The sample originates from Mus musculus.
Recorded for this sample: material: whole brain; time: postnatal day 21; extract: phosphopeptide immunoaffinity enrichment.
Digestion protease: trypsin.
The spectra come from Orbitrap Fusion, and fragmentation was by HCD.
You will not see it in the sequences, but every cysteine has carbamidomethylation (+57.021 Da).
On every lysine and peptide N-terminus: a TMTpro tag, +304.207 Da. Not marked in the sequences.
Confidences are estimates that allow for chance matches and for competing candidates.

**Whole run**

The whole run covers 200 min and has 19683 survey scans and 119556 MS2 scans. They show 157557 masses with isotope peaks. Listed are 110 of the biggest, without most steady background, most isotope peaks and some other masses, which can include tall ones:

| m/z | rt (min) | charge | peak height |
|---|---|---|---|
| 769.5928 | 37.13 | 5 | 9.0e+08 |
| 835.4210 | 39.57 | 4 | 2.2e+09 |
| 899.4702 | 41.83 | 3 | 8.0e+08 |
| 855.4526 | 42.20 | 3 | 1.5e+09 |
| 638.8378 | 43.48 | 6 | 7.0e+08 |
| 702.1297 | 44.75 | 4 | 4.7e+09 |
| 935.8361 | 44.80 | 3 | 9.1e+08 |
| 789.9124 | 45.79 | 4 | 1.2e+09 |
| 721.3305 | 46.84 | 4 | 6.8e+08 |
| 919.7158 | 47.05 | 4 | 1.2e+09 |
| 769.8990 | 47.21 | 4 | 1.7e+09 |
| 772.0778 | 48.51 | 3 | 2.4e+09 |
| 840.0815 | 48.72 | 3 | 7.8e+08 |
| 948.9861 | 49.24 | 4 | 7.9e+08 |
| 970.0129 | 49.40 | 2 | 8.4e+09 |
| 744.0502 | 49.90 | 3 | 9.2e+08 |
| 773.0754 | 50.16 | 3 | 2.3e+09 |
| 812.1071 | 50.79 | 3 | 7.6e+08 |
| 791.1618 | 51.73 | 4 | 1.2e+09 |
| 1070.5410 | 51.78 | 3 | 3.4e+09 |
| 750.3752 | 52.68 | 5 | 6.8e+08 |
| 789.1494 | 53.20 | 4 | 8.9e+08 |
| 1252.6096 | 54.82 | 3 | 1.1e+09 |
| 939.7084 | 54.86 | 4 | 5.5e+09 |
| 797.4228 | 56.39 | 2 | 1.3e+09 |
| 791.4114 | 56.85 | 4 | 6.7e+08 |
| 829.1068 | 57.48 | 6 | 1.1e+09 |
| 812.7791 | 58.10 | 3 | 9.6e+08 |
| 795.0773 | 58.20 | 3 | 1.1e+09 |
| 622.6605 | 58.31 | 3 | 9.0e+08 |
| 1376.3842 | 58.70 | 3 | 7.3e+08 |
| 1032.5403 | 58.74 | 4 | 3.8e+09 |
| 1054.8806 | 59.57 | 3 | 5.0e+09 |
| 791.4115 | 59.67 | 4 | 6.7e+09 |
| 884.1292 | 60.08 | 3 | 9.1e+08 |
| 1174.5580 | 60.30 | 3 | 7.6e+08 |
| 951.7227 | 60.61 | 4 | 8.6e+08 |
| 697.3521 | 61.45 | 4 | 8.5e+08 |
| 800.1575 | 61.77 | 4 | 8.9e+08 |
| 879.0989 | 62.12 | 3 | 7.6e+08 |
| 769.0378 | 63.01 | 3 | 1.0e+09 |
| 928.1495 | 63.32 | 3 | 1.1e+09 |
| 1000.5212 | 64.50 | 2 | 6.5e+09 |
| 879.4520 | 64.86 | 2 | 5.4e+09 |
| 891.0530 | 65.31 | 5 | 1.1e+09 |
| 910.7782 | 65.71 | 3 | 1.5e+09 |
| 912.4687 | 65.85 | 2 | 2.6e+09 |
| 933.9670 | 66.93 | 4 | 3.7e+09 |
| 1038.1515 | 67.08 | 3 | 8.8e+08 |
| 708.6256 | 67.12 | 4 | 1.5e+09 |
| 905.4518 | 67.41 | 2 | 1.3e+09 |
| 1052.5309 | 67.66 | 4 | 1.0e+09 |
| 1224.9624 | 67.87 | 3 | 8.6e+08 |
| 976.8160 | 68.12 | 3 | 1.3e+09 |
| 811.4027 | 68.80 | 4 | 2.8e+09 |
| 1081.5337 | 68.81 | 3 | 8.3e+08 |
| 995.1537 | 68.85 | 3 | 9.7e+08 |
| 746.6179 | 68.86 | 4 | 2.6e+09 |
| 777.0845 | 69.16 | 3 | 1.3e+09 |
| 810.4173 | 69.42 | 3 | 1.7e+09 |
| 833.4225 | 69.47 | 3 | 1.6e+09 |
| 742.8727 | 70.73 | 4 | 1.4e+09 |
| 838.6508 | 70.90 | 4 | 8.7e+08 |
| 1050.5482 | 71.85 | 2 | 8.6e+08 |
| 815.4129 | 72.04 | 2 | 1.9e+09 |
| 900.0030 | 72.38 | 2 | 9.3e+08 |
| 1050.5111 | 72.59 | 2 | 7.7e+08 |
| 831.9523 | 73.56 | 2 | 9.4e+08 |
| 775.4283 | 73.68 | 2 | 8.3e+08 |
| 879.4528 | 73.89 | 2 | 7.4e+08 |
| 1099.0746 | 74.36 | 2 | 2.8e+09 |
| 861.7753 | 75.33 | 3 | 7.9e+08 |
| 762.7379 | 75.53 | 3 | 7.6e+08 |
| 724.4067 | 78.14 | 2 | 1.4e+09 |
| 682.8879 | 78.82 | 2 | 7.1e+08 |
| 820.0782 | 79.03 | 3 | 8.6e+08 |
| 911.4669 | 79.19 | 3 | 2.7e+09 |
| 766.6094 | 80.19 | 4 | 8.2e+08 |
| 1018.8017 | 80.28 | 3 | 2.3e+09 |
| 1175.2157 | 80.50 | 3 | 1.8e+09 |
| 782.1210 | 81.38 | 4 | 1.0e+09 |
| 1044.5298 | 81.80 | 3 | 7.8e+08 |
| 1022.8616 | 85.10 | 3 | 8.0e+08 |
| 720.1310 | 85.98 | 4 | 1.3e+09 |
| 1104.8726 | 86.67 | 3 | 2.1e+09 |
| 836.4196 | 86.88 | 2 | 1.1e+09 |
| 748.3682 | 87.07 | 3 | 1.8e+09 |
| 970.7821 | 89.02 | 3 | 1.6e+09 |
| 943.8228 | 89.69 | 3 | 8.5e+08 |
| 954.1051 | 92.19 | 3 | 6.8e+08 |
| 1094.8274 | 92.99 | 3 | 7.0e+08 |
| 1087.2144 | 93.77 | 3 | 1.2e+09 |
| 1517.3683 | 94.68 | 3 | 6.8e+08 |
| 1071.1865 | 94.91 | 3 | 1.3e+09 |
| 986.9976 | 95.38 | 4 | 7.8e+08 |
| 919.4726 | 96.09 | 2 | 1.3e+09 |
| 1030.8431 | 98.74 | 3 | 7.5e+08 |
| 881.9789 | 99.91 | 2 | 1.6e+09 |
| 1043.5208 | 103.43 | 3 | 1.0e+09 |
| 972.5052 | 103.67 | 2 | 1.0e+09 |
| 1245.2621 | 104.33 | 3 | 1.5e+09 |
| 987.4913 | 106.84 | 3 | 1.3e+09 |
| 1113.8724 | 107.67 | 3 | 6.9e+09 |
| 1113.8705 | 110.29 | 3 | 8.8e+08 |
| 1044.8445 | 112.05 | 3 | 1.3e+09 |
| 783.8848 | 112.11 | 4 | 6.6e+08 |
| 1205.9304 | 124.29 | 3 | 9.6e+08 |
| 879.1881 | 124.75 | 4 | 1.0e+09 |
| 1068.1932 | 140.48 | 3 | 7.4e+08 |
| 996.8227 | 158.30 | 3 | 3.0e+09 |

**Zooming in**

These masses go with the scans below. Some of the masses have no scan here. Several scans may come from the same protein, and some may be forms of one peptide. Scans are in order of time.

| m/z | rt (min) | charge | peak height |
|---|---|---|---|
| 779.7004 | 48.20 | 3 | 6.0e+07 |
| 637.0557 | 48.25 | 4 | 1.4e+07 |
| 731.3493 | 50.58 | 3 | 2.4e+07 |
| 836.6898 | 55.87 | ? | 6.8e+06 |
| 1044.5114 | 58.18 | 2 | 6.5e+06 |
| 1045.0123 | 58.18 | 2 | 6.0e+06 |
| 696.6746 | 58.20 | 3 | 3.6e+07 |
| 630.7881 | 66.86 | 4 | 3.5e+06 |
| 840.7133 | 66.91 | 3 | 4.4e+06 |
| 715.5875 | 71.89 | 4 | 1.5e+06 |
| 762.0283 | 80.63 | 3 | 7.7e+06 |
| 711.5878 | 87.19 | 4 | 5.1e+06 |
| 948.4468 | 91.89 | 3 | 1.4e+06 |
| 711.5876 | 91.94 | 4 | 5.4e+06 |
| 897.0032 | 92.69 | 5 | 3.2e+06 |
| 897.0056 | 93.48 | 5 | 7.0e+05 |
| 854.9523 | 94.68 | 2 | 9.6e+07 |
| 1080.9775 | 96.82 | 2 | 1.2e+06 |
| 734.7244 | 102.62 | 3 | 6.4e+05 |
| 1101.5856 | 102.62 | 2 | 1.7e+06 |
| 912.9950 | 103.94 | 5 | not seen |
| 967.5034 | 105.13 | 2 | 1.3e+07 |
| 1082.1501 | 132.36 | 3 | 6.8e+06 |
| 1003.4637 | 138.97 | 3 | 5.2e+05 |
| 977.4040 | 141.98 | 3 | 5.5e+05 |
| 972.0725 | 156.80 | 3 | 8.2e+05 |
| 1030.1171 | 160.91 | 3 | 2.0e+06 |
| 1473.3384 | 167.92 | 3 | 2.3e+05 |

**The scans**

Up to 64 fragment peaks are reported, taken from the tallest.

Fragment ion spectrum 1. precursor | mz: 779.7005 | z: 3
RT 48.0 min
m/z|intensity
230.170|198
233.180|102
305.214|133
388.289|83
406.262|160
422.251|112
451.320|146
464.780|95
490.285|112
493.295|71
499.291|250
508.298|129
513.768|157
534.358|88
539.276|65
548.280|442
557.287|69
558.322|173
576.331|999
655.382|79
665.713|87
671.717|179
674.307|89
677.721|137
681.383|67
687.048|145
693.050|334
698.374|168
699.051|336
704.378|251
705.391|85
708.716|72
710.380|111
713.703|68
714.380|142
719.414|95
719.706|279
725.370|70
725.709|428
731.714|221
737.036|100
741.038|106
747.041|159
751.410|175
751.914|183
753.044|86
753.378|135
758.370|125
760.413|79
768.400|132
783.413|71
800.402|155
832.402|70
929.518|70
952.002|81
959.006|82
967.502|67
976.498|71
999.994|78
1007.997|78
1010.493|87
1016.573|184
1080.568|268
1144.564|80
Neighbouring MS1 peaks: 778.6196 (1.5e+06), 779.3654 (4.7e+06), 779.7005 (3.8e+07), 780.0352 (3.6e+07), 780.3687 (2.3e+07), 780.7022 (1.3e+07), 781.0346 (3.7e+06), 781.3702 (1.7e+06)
Peak labels: -
Candidates: no peptide assigned

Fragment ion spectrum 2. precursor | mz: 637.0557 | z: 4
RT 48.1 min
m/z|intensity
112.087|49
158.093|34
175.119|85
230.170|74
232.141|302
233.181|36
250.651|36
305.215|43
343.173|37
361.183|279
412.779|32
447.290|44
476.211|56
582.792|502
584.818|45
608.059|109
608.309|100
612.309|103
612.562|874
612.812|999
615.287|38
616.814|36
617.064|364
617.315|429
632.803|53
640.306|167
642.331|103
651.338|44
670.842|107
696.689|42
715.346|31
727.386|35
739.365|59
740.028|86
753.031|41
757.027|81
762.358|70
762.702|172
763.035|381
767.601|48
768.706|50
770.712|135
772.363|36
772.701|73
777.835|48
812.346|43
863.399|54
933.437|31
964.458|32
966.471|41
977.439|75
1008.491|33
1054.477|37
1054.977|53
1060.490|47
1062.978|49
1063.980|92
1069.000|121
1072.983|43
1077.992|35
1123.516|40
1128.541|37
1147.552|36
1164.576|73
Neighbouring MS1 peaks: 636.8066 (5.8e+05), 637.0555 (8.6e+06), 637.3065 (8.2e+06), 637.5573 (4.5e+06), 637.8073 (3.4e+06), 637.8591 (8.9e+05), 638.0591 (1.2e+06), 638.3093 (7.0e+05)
Peak labels:
175.119,y1
232.141,y2
361.183,y3
476.211,y4
1164.576,y10
582.792,y10^2
640.306,y11^2
777.835,y13^2
412.779,b2^2
158.093,y1-NH3
343.173,y3-H2O
615.287,y5-NH3
762.358,y6-NH3
863.399,y7-NH3
977.439,y8-NH3
1147.552,y10-NH3
812.346,y14-H3PO4^2
447.290,b3-H3PO4^2
584.818,b5-H3PO4^2
642.331,b6-H3PO4^2
670.842,b7-H3PO4^2
727.386,b8-H3PO4^2
612.562,prec-H3PO4^4
632.803,prec-NH3^4
112.087,Imm-R-NH3
305.215,intact tag
612.812,prec-H3PO4^4 13C
Candidates: {"SKS(+79.97)CDDGLNTFRDEGR": 0.90, "S(+79.97)KSCDDGLNTFRDEGR": 0.10}
The site of the modification is ambiguous.

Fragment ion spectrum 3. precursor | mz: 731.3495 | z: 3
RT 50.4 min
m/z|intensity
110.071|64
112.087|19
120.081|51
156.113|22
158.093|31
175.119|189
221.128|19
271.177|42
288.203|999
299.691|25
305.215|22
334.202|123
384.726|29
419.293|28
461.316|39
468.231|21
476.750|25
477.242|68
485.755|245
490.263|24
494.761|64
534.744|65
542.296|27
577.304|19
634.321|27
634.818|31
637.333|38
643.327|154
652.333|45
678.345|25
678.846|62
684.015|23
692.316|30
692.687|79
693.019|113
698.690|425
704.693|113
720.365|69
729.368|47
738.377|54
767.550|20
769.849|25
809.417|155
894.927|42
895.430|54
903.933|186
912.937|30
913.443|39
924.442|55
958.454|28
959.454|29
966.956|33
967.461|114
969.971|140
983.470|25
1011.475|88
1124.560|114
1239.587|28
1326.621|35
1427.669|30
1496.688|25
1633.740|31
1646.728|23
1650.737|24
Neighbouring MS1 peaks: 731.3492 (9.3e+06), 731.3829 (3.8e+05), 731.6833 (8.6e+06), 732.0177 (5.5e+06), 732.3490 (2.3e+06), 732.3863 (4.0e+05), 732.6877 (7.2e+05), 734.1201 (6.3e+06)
Peak labels:
175.119,y1
288.203,y2
490.263,y4
637.333,y5
738.377,y6
809.417,y7
924.442,y8
1011.475,y9
1124.560,y10
1239.587,y11
1326.621,y12
1427.669,y13
461.316,b1
299.691,b2^2
534.744,b6^2
692.316,b9^2
158.093,y1-NH3
271.177,y2-NH3
720.365,y6-H2O
1496.688,y14-H3PO4
1633.740,y15-H3PO4
334.202,b3-H3PO4^2
384.726,b4-H3PO4^2
485.755,b6-H3PO4^2
542.296,b7-H3PO4^2
643.327,b9-H3PO4^2
678.846,b10-H3PO4^2
729.368,b11-H3PO4^2
769.849,b11-NH3^2
903.933,b14-H3PO4^2
698.690,prec-H3PO4^3
110.071,Imm-H
112.087,Imm-R-NH3
120.081,Imm-F
305.215,intact tag
Candidates: {"RHS(+79.97)TSDLSDATFSDIR": 0.99}

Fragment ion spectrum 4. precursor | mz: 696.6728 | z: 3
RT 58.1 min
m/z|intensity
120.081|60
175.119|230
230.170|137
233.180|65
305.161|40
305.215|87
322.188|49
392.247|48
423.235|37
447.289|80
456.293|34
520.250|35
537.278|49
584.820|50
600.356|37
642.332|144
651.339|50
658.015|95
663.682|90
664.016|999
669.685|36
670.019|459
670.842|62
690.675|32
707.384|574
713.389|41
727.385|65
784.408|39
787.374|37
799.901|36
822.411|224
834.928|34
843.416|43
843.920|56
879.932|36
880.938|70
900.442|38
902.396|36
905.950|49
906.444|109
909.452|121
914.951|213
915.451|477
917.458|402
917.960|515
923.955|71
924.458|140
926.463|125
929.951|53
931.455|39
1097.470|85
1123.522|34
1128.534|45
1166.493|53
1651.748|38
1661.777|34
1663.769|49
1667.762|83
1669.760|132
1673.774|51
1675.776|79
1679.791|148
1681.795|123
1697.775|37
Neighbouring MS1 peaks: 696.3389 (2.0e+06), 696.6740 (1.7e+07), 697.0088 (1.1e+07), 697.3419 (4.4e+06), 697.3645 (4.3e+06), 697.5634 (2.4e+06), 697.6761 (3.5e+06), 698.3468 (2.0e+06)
Peak labels:
175.119,y1
322.188,y2
423.235,y3
537.278,y4
707.384,y6
822.411,y7
1097.470,y9
392.247,b1
305.161,y2-NH3
520.250,y4-NH3
1166.493,y10-H3PO4
799.901,y11-H3PO4^2
447.289,b3-H3PO4^2
584.820,b5-H3PO4^2
642.332,b6-H3PO4^2
670.842,b7-H3PO4^2
727.385,b8-H3PO4^2
784.408,b9-H3PO4^2
834.928,b10-H3PO4^2
664.016,prec-H3PO4^3
690.675,prec-H2O^3
120.081,Imm-F
305.215,intact tag
Candidates: {"SKS(+79.97)CDDGLNTFR": 0.99}

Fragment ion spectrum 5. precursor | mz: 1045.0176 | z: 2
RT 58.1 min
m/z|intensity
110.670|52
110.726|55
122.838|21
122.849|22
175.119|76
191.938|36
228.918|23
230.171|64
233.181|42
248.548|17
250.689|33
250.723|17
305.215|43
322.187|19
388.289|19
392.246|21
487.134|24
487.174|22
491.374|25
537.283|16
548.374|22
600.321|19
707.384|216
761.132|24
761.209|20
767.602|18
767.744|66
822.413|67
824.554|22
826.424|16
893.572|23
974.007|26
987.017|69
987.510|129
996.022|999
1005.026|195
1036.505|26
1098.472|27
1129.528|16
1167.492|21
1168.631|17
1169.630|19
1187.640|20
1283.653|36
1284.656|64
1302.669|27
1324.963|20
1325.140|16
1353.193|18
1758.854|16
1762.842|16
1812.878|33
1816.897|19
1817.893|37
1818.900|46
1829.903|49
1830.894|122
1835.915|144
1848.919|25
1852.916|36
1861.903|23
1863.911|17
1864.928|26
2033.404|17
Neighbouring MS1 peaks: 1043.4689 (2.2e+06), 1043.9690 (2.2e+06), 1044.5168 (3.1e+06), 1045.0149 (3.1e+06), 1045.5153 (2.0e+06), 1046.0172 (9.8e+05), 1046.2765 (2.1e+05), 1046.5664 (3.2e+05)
Peak labels:
175.119,y1
322.187,y2
537.283,y4
707.384,y6
822.413,y7
392.246,b1
824.554,b2
893.572,b3-H3PO4
1168.631,b5-H3PO4
1283.653,b6-H3PO4
305.215,intact tag
1169.630,b5-H3PO4 13C
1284.656,b6-H3PO4 13C
Candidates: {"SKS(+79.97)CDDGLNTFR selected as M+1": 0.90}

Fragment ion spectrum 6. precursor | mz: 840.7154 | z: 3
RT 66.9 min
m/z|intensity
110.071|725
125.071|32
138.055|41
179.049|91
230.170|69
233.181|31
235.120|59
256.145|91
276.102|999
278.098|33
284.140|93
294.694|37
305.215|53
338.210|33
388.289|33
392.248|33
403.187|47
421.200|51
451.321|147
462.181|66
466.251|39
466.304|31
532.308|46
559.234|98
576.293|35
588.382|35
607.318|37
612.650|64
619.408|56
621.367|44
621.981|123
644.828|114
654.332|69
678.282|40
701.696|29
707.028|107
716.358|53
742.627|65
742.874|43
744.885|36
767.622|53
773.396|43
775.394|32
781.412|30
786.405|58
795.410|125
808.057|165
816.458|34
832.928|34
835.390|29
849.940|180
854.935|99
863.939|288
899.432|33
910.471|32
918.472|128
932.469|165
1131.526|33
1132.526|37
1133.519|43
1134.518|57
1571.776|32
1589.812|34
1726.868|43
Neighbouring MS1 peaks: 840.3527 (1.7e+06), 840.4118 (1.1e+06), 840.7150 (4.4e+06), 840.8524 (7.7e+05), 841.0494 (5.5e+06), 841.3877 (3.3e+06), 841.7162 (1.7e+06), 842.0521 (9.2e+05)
Peak labels:
179.049,y1
276.102,y2
462.181,y3
559.234,y4
1134.518,y9
392.248,b1
532.308,b3-H3PO4
775.394,b5-H3PO4
466.251,b6-H3PO4^2
644.828,b9-H3PO4^2
744.885,b11-H3PO4^2
1589.812,b12-H3PO4
795.410,b12-H3PO4^2
835.390,b12-H2O^2
1726.868,b13-H3PO4
863.939,b13-H3PO4^2
932.469,b14-H3PO4^2
808.057,prec-H3PO4^3
235.120,int HP
256.145,int PW-CO
284.140,int PW
421.200,int HPW
110.071,Imm-H
305.215,intact tag
Candidates: {"SAS(+79.97)QDRLEDVTTHHPWPC": 0.90, "S(+79.97)ASQDRLEDVTTHHPWPC": 0.05}
The site of the modification is ambiguous.

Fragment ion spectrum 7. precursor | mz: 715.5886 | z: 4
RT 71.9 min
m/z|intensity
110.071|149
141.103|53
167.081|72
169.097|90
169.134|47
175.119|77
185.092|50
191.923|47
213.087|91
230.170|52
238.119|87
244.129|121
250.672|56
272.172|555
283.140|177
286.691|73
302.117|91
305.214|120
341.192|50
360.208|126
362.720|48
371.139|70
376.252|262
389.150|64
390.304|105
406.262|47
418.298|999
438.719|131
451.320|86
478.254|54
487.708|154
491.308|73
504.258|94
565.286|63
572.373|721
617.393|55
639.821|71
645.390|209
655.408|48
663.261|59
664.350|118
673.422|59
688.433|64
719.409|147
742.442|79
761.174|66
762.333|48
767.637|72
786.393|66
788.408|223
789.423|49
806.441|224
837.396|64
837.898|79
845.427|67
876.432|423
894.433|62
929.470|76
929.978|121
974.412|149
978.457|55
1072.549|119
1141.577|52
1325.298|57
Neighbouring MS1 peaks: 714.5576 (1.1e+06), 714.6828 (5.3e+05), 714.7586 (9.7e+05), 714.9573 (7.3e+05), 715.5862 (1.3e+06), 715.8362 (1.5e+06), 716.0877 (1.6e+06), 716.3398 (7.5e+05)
Peak labels:
175.119,y1
272.172,y2
663.261,y5
762.333,y6
974.412,y8
487.708,y8^2
418.298,b1
572.373,b3
719.409,b4
806.441,b5
341.192,y3-H3PO4
478.254,y4-H3PO4
565.286,y5-H3PO4
664.350,y6-H3PO4
876.432,y8-H3PO4
438.719,y8-H3PO4^2
1072.549,y10-H3PO4
837.396,y15-H3PO4^2
978.457,y18-H3PO4^2
655.408,b4-CH4SO
742.442,b5-CH4SO
390.304,a1
141.103,int PA-CO
167.081,int SP-H2O
169.097,int PA
185.092,int SP
213.087,int PD
283.140,int PAN
302.117,int PGM(+15.99)
389.150,int PGM(+15.99)S
110.071,Imm-H
305.214,intact tag
837.898,y15-H3PO4^2 13C
Candidates: {"LPGM(+15.99)SPANPSLHS(+79.97)PVPDVSHS(+79.97)PR": 0.95}

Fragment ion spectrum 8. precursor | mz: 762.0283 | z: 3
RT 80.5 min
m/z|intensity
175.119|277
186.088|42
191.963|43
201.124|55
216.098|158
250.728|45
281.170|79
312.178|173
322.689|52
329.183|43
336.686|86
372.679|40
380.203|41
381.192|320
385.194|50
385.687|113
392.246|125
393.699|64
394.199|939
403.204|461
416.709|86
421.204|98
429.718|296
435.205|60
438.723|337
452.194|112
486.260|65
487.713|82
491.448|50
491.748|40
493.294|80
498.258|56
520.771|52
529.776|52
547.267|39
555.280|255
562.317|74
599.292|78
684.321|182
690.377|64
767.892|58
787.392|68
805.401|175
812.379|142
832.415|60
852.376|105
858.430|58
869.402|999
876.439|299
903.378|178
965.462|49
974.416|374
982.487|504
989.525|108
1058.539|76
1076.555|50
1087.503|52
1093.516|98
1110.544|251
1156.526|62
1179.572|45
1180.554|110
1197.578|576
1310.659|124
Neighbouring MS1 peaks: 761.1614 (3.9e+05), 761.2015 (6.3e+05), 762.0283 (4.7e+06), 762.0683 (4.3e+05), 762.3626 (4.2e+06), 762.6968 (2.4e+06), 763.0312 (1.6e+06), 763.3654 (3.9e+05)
Peak labels:
175.119,y1
312.178,y2
498.258,y3
555.280,y4
684.321,y5
812.379,y6
869.402,y7
435.205,y7^2
982.487,y8
491.748,y8^2
1110.544,y9
1197.578,y10
599.292,y10^2
1310.659,y11
392.246,b1
493.294,b2
903.378,b5
974.416,b6
1087.503,b7
852.376,y7-NH3
965.462,y8-NH3
1093.516,y9-NH3
547.267,y9-NH3^2
1179.572,y10-H2O
1180.554,y10-NH3
562.317,b3-H3PO4
690.377,b4-H3PO4
805.401,b5-H3PO4
876.439,b6-H3PO4
989.525,b7-H3PO4
1076.555,b8-H3PO4
1156.526,b8-H2O
186.088,int GQ
201.124,int LS
216.098,int SQ
329.183,int LSQ
Candidates: {"STS(+79.97)QDALSQLGQEGWHR": 0.95}

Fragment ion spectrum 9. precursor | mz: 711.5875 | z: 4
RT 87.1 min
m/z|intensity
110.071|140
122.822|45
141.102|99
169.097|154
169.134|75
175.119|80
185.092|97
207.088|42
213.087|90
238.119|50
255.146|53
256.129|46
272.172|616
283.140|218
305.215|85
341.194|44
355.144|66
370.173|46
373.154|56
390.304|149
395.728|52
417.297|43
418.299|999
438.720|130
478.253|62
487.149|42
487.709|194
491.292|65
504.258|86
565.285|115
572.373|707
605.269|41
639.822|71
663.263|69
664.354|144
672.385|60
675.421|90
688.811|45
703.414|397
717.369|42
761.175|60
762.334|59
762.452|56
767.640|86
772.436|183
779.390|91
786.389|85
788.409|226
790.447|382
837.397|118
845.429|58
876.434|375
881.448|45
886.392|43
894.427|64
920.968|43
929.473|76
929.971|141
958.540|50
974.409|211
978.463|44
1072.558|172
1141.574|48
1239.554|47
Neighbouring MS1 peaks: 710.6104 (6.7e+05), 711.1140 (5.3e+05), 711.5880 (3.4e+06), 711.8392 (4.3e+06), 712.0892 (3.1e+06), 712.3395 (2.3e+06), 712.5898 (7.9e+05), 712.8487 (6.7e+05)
Compared with scan 7, the neutral mass is about 16.00 Da lighter. The peaks in common include scan 7's b1, b3, y1, y2, y5, y6, y8 and y8^2. Shifted by that mass: scan 7's b4 to 703.414, b5 to 790.447.
Peak labels:
175.119,y1
272.172,y2
663.263,y5
762.334,y6
974.409,y8
487.709,y8^2
418.299,b1
572.373,b3
703.414,b4
790.447,b5
958.540,b7
255.146,y2-NH3
341.194,y3-H3PO4
478.253,y4-H3PO4
565.285,y5-H3PO4
664.354,y6-H3PO4
373.154,y6-NH3^2
876.434,y8-H3PO4
438.720,y8-H3PO4^2
1239.554,y11-H3PO4
688.811,y12-H3PO4^2
978.463,y18-H3PO4^2
772.436,b5-H2O
390.304,a1
675.421,a4
762.452,a5
141.102,int PA-CO
169.097,int PA
185.092,int SP
213.087,int PD
238.119,int SPA-H2O
256.129,int SPA
283.140,int PAN
370.173,int SPAN
110.071,Imm-H
305.215,intact tag
Candidates: {"LPGMSPANPSLHS(+79.97)PVPDVSHS(+79.97)PR": 0.98}

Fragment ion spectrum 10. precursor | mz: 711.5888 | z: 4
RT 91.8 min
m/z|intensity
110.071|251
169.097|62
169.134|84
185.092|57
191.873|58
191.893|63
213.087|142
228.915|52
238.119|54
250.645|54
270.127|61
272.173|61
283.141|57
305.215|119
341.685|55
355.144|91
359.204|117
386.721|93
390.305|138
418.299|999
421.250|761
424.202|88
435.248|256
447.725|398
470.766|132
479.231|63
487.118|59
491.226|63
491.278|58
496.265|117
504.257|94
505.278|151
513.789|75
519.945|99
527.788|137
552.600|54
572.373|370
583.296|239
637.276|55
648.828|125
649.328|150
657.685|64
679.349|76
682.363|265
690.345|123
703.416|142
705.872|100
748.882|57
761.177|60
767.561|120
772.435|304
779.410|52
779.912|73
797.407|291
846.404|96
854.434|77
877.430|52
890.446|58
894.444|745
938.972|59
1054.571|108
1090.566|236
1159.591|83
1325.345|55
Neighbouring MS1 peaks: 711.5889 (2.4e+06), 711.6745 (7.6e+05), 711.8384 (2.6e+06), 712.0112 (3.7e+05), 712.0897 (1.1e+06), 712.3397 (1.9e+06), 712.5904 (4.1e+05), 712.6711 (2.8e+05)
The same precursor as scan 9, but 5 min later. A modification may sit on another residue here, which would move the fragments between the two sites. Recurring here: scan 9's b1, b3, b4 and y2.
Peak labels:
272.173,y2
359.204,y3
496.265,y4
583.296,y5
682.363,y6
341.685,y6^2
894.444,y8
447.725,y8^2
1090.566,y10
846.404,y15^2
418.299,b1
572.373,b3
703.416,b4
479.231,y4-NH3
1159.591,y11-H3PO4
648.828,y12-H3PO4^2
748.882,y14-H3PO4^2
797.407,y15-H3PO4^2
854.434,y16-H3PO4^2
772.435,b5-H3PO4
1054.571,b8-H3PO4
390.305,a1
169.097,int PA
185.092,int PS
213.087,int PD
283.141,int PAN
110.071,Imm-H
305.215,intact tag
649.328,y12-H3PO4^2 13C
Candidates: {"LPGMS(+79.97)PANPSLHS(+79.97)PVPDVSHSPR": 0.99}

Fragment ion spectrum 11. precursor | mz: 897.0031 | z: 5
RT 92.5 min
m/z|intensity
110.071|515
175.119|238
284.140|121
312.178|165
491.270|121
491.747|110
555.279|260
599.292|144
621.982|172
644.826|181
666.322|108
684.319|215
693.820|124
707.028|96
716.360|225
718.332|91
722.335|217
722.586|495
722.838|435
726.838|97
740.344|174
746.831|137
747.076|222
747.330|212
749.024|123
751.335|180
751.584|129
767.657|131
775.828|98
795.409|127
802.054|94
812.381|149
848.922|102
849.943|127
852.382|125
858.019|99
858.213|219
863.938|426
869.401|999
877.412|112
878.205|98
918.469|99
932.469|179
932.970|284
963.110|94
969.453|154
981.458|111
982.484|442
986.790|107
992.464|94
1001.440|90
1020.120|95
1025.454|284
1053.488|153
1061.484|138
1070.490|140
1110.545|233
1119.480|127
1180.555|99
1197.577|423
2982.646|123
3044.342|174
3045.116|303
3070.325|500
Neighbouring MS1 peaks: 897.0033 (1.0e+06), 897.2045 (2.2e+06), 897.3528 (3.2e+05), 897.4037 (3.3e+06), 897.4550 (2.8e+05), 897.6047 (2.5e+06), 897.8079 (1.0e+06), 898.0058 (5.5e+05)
Peak labels:
175.119,y1
312.178,y2
555.279,y4
684.319,y5
812.381,y6
869.401,y7
982.484,y8
491.747,y8^2
1110.545,y9
1197.577,y10
599.292,y10^2
693.820,b9^2
981.458,b14^2
749.024,b16^3
852.382,y7-NH3
1180.555,y10-NH3
644.826,b9-H3PO4^2
795.409,b12-H3PO4^2
863.938,b13-H3PO4^2
932.469,b14-H3PO4^2
877.412,prec-H3PO4^5
284.140,int PW
110.071,Imm-H
932.970,b14-H3PO4^2 13C
Candidates: {"S(+79.97)ASQDRLEDVTTHHPWPCSTS(+79.97)QDALSQLGQEGWHR": 0.25, "S(+79.97)ASQDRLEDVTTHHPWPCS(+79.97)TSQDALSQLGQEGWHR": 0.25, "S(+79.97)ASQDRLEDVTTHHPWPCST(+79.97)SQDALSQLGQEGWHR": 0.15, "SAS(+79.97)QDRLEDVTTHHPWPCSTS(+79.97)QDALSQLGQEGWHR": 0.10}
The site of the modification is ambiguous.

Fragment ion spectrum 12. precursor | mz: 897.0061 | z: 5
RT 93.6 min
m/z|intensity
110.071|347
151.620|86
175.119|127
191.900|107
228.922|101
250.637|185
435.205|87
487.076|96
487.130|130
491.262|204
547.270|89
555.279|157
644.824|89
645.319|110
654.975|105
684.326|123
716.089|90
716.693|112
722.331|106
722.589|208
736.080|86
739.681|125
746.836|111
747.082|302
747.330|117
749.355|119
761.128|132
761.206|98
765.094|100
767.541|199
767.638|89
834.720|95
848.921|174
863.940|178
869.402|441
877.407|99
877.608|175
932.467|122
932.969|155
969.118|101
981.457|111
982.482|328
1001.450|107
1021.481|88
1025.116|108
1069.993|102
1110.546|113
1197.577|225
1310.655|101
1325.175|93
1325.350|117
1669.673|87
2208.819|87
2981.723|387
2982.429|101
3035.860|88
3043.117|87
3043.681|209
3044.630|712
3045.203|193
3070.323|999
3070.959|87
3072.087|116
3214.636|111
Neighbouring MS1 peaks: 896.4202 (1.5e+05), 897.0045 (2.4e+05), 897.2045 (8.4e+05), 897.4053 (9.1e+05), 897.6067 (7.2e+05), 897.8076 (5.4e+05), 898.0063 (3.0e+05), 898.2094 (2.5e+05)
Peak labels:
175.119,y1
555.279,y4
684.326,y5
869.402,y7
435.205,y7^2
982.482,y8
1110.546,y9
1197.577,y10
1310.655,y11
981.457,b14^2
834.720,b18^3
1069.993,y19-H3PO4^2
644.824,b9-H3PO4^2
863.940,b13-H3PO4^2
932.467,b14-H3PO4^2
877.407,prec-H3PO4^5
110.071,Imm-H
877.608,prec-H3PO4^5 13C
932.969,b14-H3PO4^2 13C
Candidates: {"S(+79.97)ASQDRLEDVTTHHPWPCSTS(+79.97)QDALSQLGQEGWHR": 0.25, "S(+79.97)ASQDRLEDVTTHHPWPCS(+79.97)TSQDALSQLGQEGWHR": 0.25, "S(+79.97)ASQDRLEDVTTHHPWPCST(+79.97)SQDALSQLGQEGWHR": 0.10, "SAS(+79.97)QDRLEDVTTHHPWPCSTS(+79.97)QDALSQLGQEGWHR": 0.10}
The site of the modification is ambiguous.

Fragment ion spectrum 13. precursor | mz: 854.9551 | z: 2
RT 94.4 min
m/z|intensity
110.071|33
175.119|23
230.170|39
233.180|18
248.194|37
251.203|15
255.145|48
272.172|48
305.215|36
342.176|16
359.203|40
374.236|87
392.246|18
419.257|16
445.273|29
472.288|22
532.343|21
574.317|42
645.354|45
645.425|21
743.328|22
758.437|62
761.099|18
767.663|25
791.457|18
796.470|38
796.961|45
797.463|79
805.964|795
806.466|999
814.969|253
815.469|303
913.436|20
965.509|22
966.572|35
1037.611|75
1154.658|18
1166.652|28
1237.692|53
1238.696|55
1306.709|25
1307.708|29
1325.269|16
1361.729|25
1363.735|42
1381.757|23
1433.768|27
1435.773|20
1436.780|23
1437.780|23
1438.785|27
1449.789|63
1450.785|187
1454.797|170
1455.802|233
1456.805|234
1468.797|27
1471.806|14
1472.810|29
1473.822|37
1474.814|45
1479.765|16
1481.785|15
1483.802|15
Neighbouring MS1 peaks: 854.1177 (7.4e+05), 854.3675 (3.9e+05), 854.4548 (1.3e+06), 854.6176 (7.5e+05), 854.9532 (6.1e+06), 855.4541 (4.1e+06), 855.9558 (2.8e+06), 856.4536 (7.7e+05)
Peak labels:
175.119,y1
272.172,y2
359.203,y3
796.470,y8
966.572,y10
1037.611,y11
1166.652,y12
1237.692,y13
743.328,b4
913.436,b6
255.145,y2-NH3
342.176,y3-NH3
445.273,b2-H3PO4
574.317,b3-H3PO4
645.354,b4-H3PO4
758.437,b5-H3PO4
805.964,prec-H3PO4^2
305.215,intact tag
806.466,prec-H3PO4^2 13C
1238.696,y13 13C
Candidates: {"S(+79.97)AEALGPGALVSPR": 0.98}

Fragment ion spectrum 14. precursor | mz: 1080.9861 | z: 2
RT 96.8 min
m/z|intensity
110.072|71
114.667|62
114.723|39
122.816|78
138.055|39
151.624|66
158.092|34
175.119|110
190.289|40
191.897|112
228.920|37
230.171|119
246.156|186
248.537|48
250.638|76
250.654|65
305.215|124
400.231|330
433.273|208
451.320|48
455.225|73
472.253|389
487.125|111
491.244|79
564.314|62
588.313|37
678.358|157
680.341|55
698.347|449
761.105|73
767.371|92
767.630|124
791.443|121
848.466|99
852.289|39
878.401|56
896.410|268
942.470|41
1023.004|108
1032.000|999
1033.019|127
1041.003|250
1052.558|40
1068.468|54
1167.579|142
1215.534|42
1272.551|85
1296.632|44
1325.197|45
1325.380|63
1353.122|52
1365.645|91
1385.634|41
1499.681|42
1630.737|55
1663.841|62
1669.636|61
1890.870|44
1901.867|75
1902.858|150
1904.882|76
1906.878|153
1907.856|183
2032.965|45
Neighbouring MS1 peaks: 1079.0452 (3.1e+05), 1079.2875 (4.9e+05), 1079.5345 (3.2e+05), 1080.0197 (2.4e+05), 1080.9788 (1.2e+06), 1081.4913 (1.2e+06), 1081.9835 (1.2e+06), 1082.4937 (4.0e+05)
Peak labels:
175.119,y1
246.156,y2
472.253,y4
698.347,y6
433.273,b1
564.314,b2
678.358,b3
791.443,b4
848.466,b5
1052.558,b7
1167.579,b8
1296.632,b9
158.092,y1-NH3
455.225,y4-NH3
680.341,y6-H2O
767.371,y7-H3PO4
896.410,y8-H3PO4
1068.468,y10-H3PO4
1215.534,y11-H3PO4
1272.551,y12-H3PO4
1385.634,y13-H3PO4
1499.681,y14-H3PO4
1630.737,y15-H3PO4
1365.645,b10-H3PO4
1032.000,prec-H3PO4^2
305.215,intact tag
Candidates: {"QMNLGFGDES(+79.97)PEPEAR": 0.99}

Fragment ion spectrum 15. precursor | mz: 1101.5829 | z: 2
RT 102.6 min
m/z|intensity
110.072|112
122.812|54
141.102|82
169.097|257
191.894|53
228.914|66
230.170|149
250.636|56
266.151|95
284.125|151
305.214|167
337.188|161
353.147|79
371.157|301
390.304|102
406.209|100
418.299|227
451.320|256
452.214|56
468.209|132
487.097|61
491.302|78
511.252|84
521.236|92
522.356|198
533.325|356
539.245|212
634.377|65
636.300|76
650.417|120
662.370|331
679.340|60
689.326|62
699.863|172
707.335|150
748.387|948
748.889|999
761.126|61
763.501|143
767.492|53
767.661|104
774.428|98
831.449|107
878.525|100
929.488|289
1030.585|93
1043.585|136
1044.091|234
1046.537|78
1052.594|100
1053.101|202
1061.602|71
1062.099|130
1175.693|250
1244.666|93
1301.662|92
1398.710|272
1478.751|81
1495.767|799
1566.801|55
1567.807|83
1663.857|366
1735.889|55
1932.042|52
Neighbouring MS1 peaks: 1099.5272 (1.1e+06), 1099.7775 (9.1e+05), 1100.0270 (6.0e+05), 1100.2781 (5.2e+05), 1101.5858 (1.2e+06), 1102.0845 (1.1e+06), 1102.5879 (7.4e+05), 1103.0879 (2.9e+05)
Peak labels:
451.320,y1
522.356,y2
650.417,y3
763.501,y4
878.525,y5
1175.693,y8
418.299,b1
533.325,b2
662.370,b3
929.488,b6-H3PO4
390.304,a1
634.377,a3
1052.594,prec-H3PO4^2
305.214,intact tag
1053.101,prec-H3PO4^2 13C
Candidates: {"IDEPTS(+79.97)PSIDLQAK": 0.85, "IDEPT(+79.97)SPSIDLQAK": 0.15}
The site of the modification is ambiguous.

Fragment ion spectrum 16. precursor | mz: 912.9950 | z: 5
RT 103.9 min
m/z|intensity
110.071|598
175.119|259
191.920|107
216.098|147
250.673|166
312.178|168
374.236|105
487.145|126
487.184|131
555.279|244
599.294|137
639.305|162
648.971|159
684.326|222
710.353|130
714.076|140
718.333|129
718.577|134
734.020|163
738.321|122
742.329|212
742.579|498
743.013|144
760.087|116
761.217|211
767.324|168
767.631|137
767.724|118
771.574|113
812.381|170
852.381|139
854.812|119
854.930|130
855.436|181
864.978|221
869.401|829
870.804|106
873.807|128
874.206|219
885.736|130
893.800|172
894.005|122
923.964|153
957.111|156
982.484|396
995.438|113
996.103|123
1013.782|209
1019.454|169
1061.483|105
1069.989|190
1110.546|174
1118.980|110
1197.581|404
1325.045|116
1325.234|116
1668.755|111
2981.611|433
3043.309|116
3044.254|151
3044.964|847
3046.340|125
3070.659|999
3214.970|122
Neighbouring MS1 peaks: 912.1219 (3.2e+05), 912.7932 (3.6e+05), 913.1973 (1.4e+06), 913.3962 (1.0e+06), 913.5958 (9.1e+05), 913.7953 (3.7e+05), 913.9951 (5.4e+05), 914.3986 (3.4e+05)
Peak labels:
175.119,y1
312.178,y2
555.279,y4
684.326,y5
812.381,y6
869.401,y7
982.484,y8
1110.546,y9
1197.581,y10
599.294,y10^2
1118.980,y19^2
852.381,y7-NH3
1069.989,y19-H3PO4^2
110.071,Imm-H
Candidates: {"S(+79.97)AS(+79.97)QDRLEDVTTHHPWPCSTS(+79.97)QDALSQLGQEGWHR": 0.10, "S(+79.97)ASQDRLEDVTT(+79.97)HHPWPCSTS(+79.97)QDALSQLGQEGWHR": 0.10, "S(+79.97)AS(+79.97)QDRLEDVTTHHPWPCS(+79.97)TSQDALSQLGQEGWHR": 0.10, "S(+79.97)ASQDRLEDVT(+79.97)THHPWPCSTS(+79.97)QDALSQLGQEGWHR": 0.10}
The site of the modification is ambiguous.

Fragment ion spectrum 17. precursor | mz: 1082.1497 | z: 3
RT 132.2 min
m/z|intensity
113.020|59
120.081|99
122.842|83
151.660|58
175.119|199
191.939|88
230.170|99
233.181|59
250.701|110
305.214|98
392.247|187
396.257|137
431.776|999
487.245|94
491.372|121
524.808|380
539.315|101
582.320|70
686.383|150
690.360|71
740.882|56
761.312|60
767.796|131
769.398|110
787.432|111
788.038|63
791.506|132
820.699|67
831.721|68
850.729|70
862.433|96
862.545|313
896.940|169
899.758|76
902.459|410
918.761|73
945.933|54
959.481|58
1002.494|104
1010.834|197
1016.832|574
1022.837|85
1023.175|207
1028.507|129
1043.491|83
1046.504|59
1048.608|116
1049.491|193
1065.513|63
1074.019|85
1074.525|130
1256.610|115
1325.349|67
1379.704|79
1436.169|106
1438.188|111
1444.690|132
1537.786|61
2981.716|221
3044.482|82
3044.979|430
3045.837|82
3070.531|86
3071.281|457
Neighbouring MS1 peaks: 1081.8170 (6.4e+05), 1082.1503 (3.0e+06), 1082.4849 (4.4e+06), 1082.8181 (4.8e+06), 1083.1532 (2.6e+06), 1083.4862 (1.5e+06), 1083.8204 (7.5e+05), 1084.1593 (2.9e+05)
Peak labels:
175.119,y1
791.506,y4
396.257,y4^2
862.545,y5
431.776,y5^2
1048.608,y7
524.808,y7^2
582.320,y8^2
1379.704,y10
690.360,y10^2
740.882,y11^2
1537.786,y12
769.398,y12^2
862.433,y13^2
945.933,y14^2
392.247,b1
539.315,b2
686.383,b3
787.432,b4
902.459,b5
959.481,b6
896.940,y14-H3PO4^2
1028.507,b7-H3PO4
1256.610,b9-H3PO4
1049.491,prec-H3PO4^3
120.081,Imm-F
305.214,intact tag
Candidates: {"SFFTDGS(+79.97)LDS(+79.97)WGTSEDADAPSKR": 0.99}

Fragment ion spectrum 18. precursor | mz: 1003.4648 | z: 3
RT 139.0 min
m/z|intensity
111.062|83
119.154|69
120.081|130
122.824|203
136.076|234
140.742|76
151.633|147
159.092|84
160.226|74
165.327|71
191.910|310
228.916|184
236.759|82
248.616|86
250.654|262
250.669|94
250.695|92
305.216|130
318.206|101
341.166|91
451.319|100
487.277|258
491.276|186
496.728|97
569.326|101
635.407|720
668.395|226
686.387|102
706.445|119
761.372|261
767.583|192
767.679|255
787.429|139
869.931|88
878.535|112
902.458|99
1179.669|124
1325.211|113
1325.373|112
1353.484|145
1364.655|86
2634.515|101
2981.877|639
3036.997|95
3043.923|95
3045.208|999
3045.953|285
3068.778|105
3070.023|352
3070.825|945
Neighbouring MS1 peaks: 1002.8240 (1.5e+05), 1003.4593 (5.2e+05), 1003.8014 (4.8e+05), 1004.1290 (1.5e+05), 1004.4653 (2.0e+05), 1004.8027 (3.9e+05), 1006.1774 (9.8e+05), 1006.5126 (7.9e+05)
Compared with scan 17, the neutral mass is about 236.05 Da lighter. Shared peaks include scan 17's b3, b4 and b5.
Peak labels:
451.319,y1
635.407,y3
318.206,y3^2
706.445,y4
686.387,b3
787.429,b4
902.458,b5
1364.655,y11-NH3
120.081,Imm-F
159.092,Imm-W
305.216,intact tag
Candidates: {"SFFTDGS(+79.97)LDSWGTSEDADAPSK": 0.65, "SFFTDGSLDS(+79.97)WGTSEDADAPSK": 0.15, "SFFTDGSLDSWGTS(+79.97)EDADAPSK": 0.05}
The site of the modification is ambiguous.

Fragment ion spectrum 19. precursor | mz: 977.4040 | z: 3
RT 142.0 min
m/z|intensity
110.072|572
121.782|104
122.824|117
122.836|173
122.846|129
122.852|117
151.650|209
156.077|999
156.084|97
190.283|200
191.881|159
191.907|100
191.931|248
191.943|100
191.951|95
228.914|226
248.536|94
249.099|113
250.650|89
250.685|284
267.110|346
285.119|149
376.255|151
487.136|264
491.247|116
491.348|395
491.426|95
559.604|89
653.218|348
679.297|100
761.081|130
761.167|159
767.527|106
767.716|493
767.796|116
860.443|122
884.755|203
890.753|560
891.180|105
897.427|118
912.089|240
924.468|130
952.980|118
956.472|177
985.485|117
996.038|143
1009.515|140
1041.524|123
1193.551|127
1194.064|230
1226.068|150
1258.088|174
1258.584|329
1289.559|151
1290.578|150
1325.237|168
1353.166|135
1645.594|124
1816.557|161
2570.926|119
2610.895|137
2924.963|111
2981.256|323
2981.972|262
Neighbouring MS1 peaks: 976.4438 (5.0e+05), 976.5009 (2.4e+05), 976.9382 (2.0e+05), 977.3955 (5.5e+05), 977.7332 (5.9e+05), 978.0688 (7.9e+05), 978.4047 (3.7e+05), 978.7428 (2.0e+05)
Peak labels:
156.077,y1
285.119,y2
376.255,b1
956.472,b14^2
1041.524,b16^2
267.110,y2-H2O
110.072,Imm-H
Candidates: {"AFWM(+15.99)AIGGDRDEIEGLS(+79.97)S(+79.97)DDEH": 0.60}

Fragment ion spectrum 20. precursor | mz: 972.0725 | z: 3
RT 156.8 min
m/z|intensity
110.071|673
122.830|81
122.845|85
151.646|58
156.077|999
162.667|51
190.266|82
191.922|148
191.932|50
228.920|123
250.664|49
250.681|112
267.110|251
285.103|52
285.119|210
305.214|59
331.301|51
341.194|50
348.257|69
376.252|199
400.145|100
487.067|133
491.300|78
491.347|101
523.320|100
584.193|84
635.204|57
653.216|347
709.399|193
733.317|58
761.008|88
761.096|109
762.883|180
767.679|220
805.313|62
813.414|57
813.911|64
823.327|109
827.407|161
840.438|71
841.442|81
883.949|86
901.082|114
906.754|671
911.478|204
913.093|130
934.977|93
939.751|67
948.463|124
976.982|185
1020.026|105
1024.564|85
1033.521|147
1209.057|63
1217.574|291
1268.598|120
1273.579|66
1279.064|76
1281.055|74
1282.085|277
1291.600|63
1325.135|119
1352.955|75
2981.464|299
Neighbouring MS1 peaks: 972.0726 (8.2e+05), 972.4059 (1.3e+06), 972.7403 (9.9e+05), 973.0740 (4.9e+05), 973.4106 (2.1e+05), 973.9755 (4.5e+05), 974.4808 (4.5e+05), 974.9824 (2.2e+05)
Peak labels:
156.077,y1
285.119,y2
400.145,y3
376.252,b1
523.320,b2
709.399,b3
840.438,b4
911.478,b5
1024.564,b6
762.883,b11^2
827.407,b12^2
883.949,b13^2
948.463,b14^2
976.982,b15^2
1033.521,b16^2
267.110,y2-H2O
584.193,y5-H3PO4
1209.057,b19-H3PO4^2
348.257,a1
110.071,Imm-H
305.214,intact tag
Candidates: {"AFWMAIGGDRDEIEGLS(+79.97)S(+79.97)DDEH": 0.99}

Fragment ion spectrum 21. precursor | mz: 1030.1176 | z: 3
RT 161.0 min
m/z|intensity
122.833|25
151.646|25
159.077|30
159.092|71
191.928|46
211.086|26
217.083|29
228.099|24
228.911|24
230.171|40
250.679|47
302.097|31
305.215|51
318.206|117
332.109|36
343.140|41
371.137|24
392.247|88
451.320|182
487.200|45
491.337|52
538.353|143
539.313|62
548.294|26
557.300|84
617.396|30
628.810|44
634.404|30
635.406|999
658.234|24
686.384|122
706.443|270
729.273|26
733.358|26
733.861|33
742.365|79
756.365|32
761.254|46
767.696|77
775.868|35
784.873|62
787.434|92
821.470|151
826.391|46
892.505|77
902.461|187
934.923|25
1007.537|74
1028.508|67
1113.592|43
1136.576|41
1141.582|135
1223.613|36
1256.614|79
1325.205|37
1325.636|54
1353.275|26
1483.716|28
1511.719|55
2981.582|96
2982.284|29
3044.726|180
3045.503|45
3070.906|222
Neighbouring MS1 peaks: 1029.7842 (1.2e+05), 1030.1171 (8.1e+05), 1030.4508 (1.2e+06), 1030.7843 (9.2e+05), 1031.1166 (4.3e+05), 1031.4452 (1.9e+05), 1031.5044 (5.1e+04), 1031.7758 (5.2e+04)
Compared with scan 17, this peptide measures about 156.10 Da lighter. Shared peaks include that scan's b1, b2, b3, b4 and b5. Shifted by that mass, divided by the ion's charge: that scan's y4 to 635.406 (y3 here), y4^2 to 318.206 (y3^2 here), y5 to 706.443 (y4 here), y7 to 892.505 (y6 here), y10 to 1223.613 (y9 here).
Peak labels:
451.320,y1
538.353,y2
635.406,y3
318.206,y3^2
706.443,y4
821.470,y5
892.505,y6
1007.537,y7
1136.576,y8
1223.613,y9
392.247,b1
539.313,b2
686.384,b3
787.434,b4
902.461,b5
617.396,y3-H2O
775.868,y12-NH3^2
1028.508,b7-H3PO4
1141.582,b8-H3PO4
1256.614,b9-H3PO4
159.077,int GT
217.083,int TD
302.097,int DAD
332.109,int SED
159.092,Imm-W
305.215,intact tag
Candidates: {"SFFTDGS(+79.97)LDS(+79.97)WGTSEDADAPSK": 0.75, "SFFTDGS(+79.97)LDSWGT(+79.97)SEDADAPSK": 0.20}
The site of the modification is ambiguous.

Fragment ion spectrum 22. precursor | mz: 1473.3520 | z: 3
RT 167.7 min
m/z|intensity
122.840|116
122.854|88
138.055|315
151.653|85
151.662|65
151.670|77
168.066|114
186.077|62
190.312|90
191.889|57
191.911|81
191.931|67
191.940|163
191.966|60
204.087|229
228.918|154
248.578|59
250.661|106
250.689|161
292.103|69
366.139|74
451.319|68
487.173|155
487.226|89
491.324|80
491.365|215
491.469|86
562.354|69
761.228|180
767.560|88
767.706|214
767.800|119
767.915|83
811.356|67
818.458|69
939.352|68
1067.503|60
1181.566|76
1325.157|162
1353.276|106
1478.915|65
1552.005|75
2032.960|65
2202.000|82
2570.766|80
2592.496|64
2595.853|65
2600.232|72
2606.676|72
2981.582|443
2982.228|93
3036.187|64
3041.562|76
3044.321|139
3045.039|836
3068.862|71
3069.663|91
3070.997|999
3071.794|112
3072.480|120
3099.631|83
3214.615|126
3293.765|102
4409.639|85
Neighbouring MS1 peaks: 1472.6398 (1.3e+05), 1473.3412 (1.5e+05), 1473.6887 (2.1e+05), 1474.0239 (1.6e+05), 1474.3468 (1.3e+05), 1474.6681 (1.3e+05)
Peak labels: -
Candidates: unassigned

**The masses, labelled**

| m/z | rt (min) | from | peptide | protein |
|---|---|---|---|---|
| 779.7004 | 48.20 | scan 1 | unknown | - |
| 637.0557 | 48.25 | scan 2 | SKS(+79.97)CDDGLNTFRDEGR (site uncertain) | Arhgap23 |
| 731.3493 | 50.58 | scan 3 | RHS(+79.97)TSDLSDATFSDIR | Arhgap23 |
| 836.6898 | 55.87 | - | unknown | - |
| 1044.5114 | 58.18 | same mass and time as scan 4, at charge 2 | SKS(+79.97)CDDGLNTFR | Arhgap23 |
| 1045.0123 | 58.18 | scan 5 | SKS(+79.97)CDDGLNTFR selected as M+1 | Arhgap23 |
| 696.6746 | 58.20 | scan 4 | SKS(+79.97)CDDGLNTFR | Arhgap23 |
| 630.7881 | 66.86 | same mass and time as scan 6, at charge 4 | SAS(+79.97)QDRLEDVTTHHPWPC (site uncertain) | Arhgap23 |
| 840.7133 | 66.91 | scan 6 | SAS(+79.97)QDRLEDVTTHHPWPC (site uncertain) | Arhgap23 |
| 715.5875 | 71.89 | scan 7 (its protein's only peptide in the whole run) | LPGM(+15.99)SPANPSLHS(+79.97)PVPDVSHS(+79.97)PR | Med14 (rests on one peptide) |
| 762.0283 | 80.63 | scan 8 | STS(+79.97)QDALSQLGQEGWHR | Arhgap23 |
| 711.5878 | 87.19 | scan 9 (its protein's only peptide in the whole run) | LPGMSPANPSLHS(+79.97)PVPDVSHS(+79.97)PR | Med14 (rests on one peptide) |
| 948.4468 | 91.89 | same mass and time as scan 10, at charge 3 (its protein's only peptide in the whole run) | LPGMS(+79.97)PANPSLHS(+79.97)PVPDVSHSPR | Med14 (rests on one peptide) |
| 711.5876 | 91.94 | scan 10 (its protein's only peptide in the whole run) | LPGMS(+79.97)PANPSLHS(+79.97)PVPDVSHSPR | Med14 (rests on one peptide) |
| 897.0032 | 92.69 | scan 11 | S(+79.97)ASQDRLEDVTTHHPWPCSTS(+79.97)QDALSQLGQEGWHR (only a guess) | Arhgap23, if the peptide is right |
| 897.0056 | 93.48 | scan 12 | S(+79.97)ASQDRLEDVTTHHPWPCSTS(+79.97)QDALSQLGQEGWHR (only a guess) | Arhgap23, if the peptide is right |
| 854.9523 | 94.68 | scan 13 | S(+79.97)AEALGPGALVSPR | Arhgap23 |
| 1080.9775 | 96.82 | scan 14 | QMNLGFGDES(+79.97)PEPEAR | Arhgap23 |
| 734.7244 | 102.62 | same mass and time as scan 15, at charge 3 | IDEPTS(+79.97)PSIDLQAK (site uncertain) | Arhgap23 |
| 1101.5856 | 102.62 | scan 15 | IDEPTS(+79.97)PSIDLQAK (site uncertain) | Arhgap23 |
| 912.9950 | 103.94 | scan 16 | S(+79.97)AS(+79.97)QDRLEDVTTHHPWPCSTS(+79.97)QDALSQLGQEGWHR (only a guess) | Arhgap23, if the peptide is right |
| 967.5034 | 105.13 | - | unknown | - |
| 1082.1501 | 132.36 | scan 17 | SFFTDGS(+79.97)LDS(+79.97)WGTSEDADAPSKR | Arhgap23 |
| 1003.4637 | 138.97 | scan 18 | SFFTDGS(+79.97)LDSWGTSEDADAPSK (site uncertain) | Arhgap23 |
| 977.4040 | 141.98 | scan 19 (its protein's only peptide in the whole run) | AFWM(+15.99)AIGGDRDEIEGLS(+79.97)S(+79.97)DDEH (uncertain) | Aagab, if the peptide is right (rests on one peptide) |
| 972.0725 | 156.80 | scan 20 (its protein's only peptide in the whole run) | AFWMAIGGDRDEIEGLS(+79.97)S(+79.97)DDEH | Aagab (rests on one peptide) |
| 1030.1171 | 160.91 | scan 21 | SFFTDGS(+79.97)LDS(+79.97)WGTSEDADAPSK (site uncertain) | Arhgap23 |
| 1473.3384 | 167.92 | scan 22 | unknown | - |

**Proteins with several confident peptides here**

- Scans 2, 3, 4, 5, 6, 8, 13, 14, 15, 17, 18 and 21: 10 peptides of Rho GTPase-activating protein 23 (Arhgap23, Q69ZH9). These scans cover residues 314-348, 361-374, 506-521, 545-558, 617-632 and 649-686 of its 1483 residues. Scans 11, 12 and 16 may belong here too.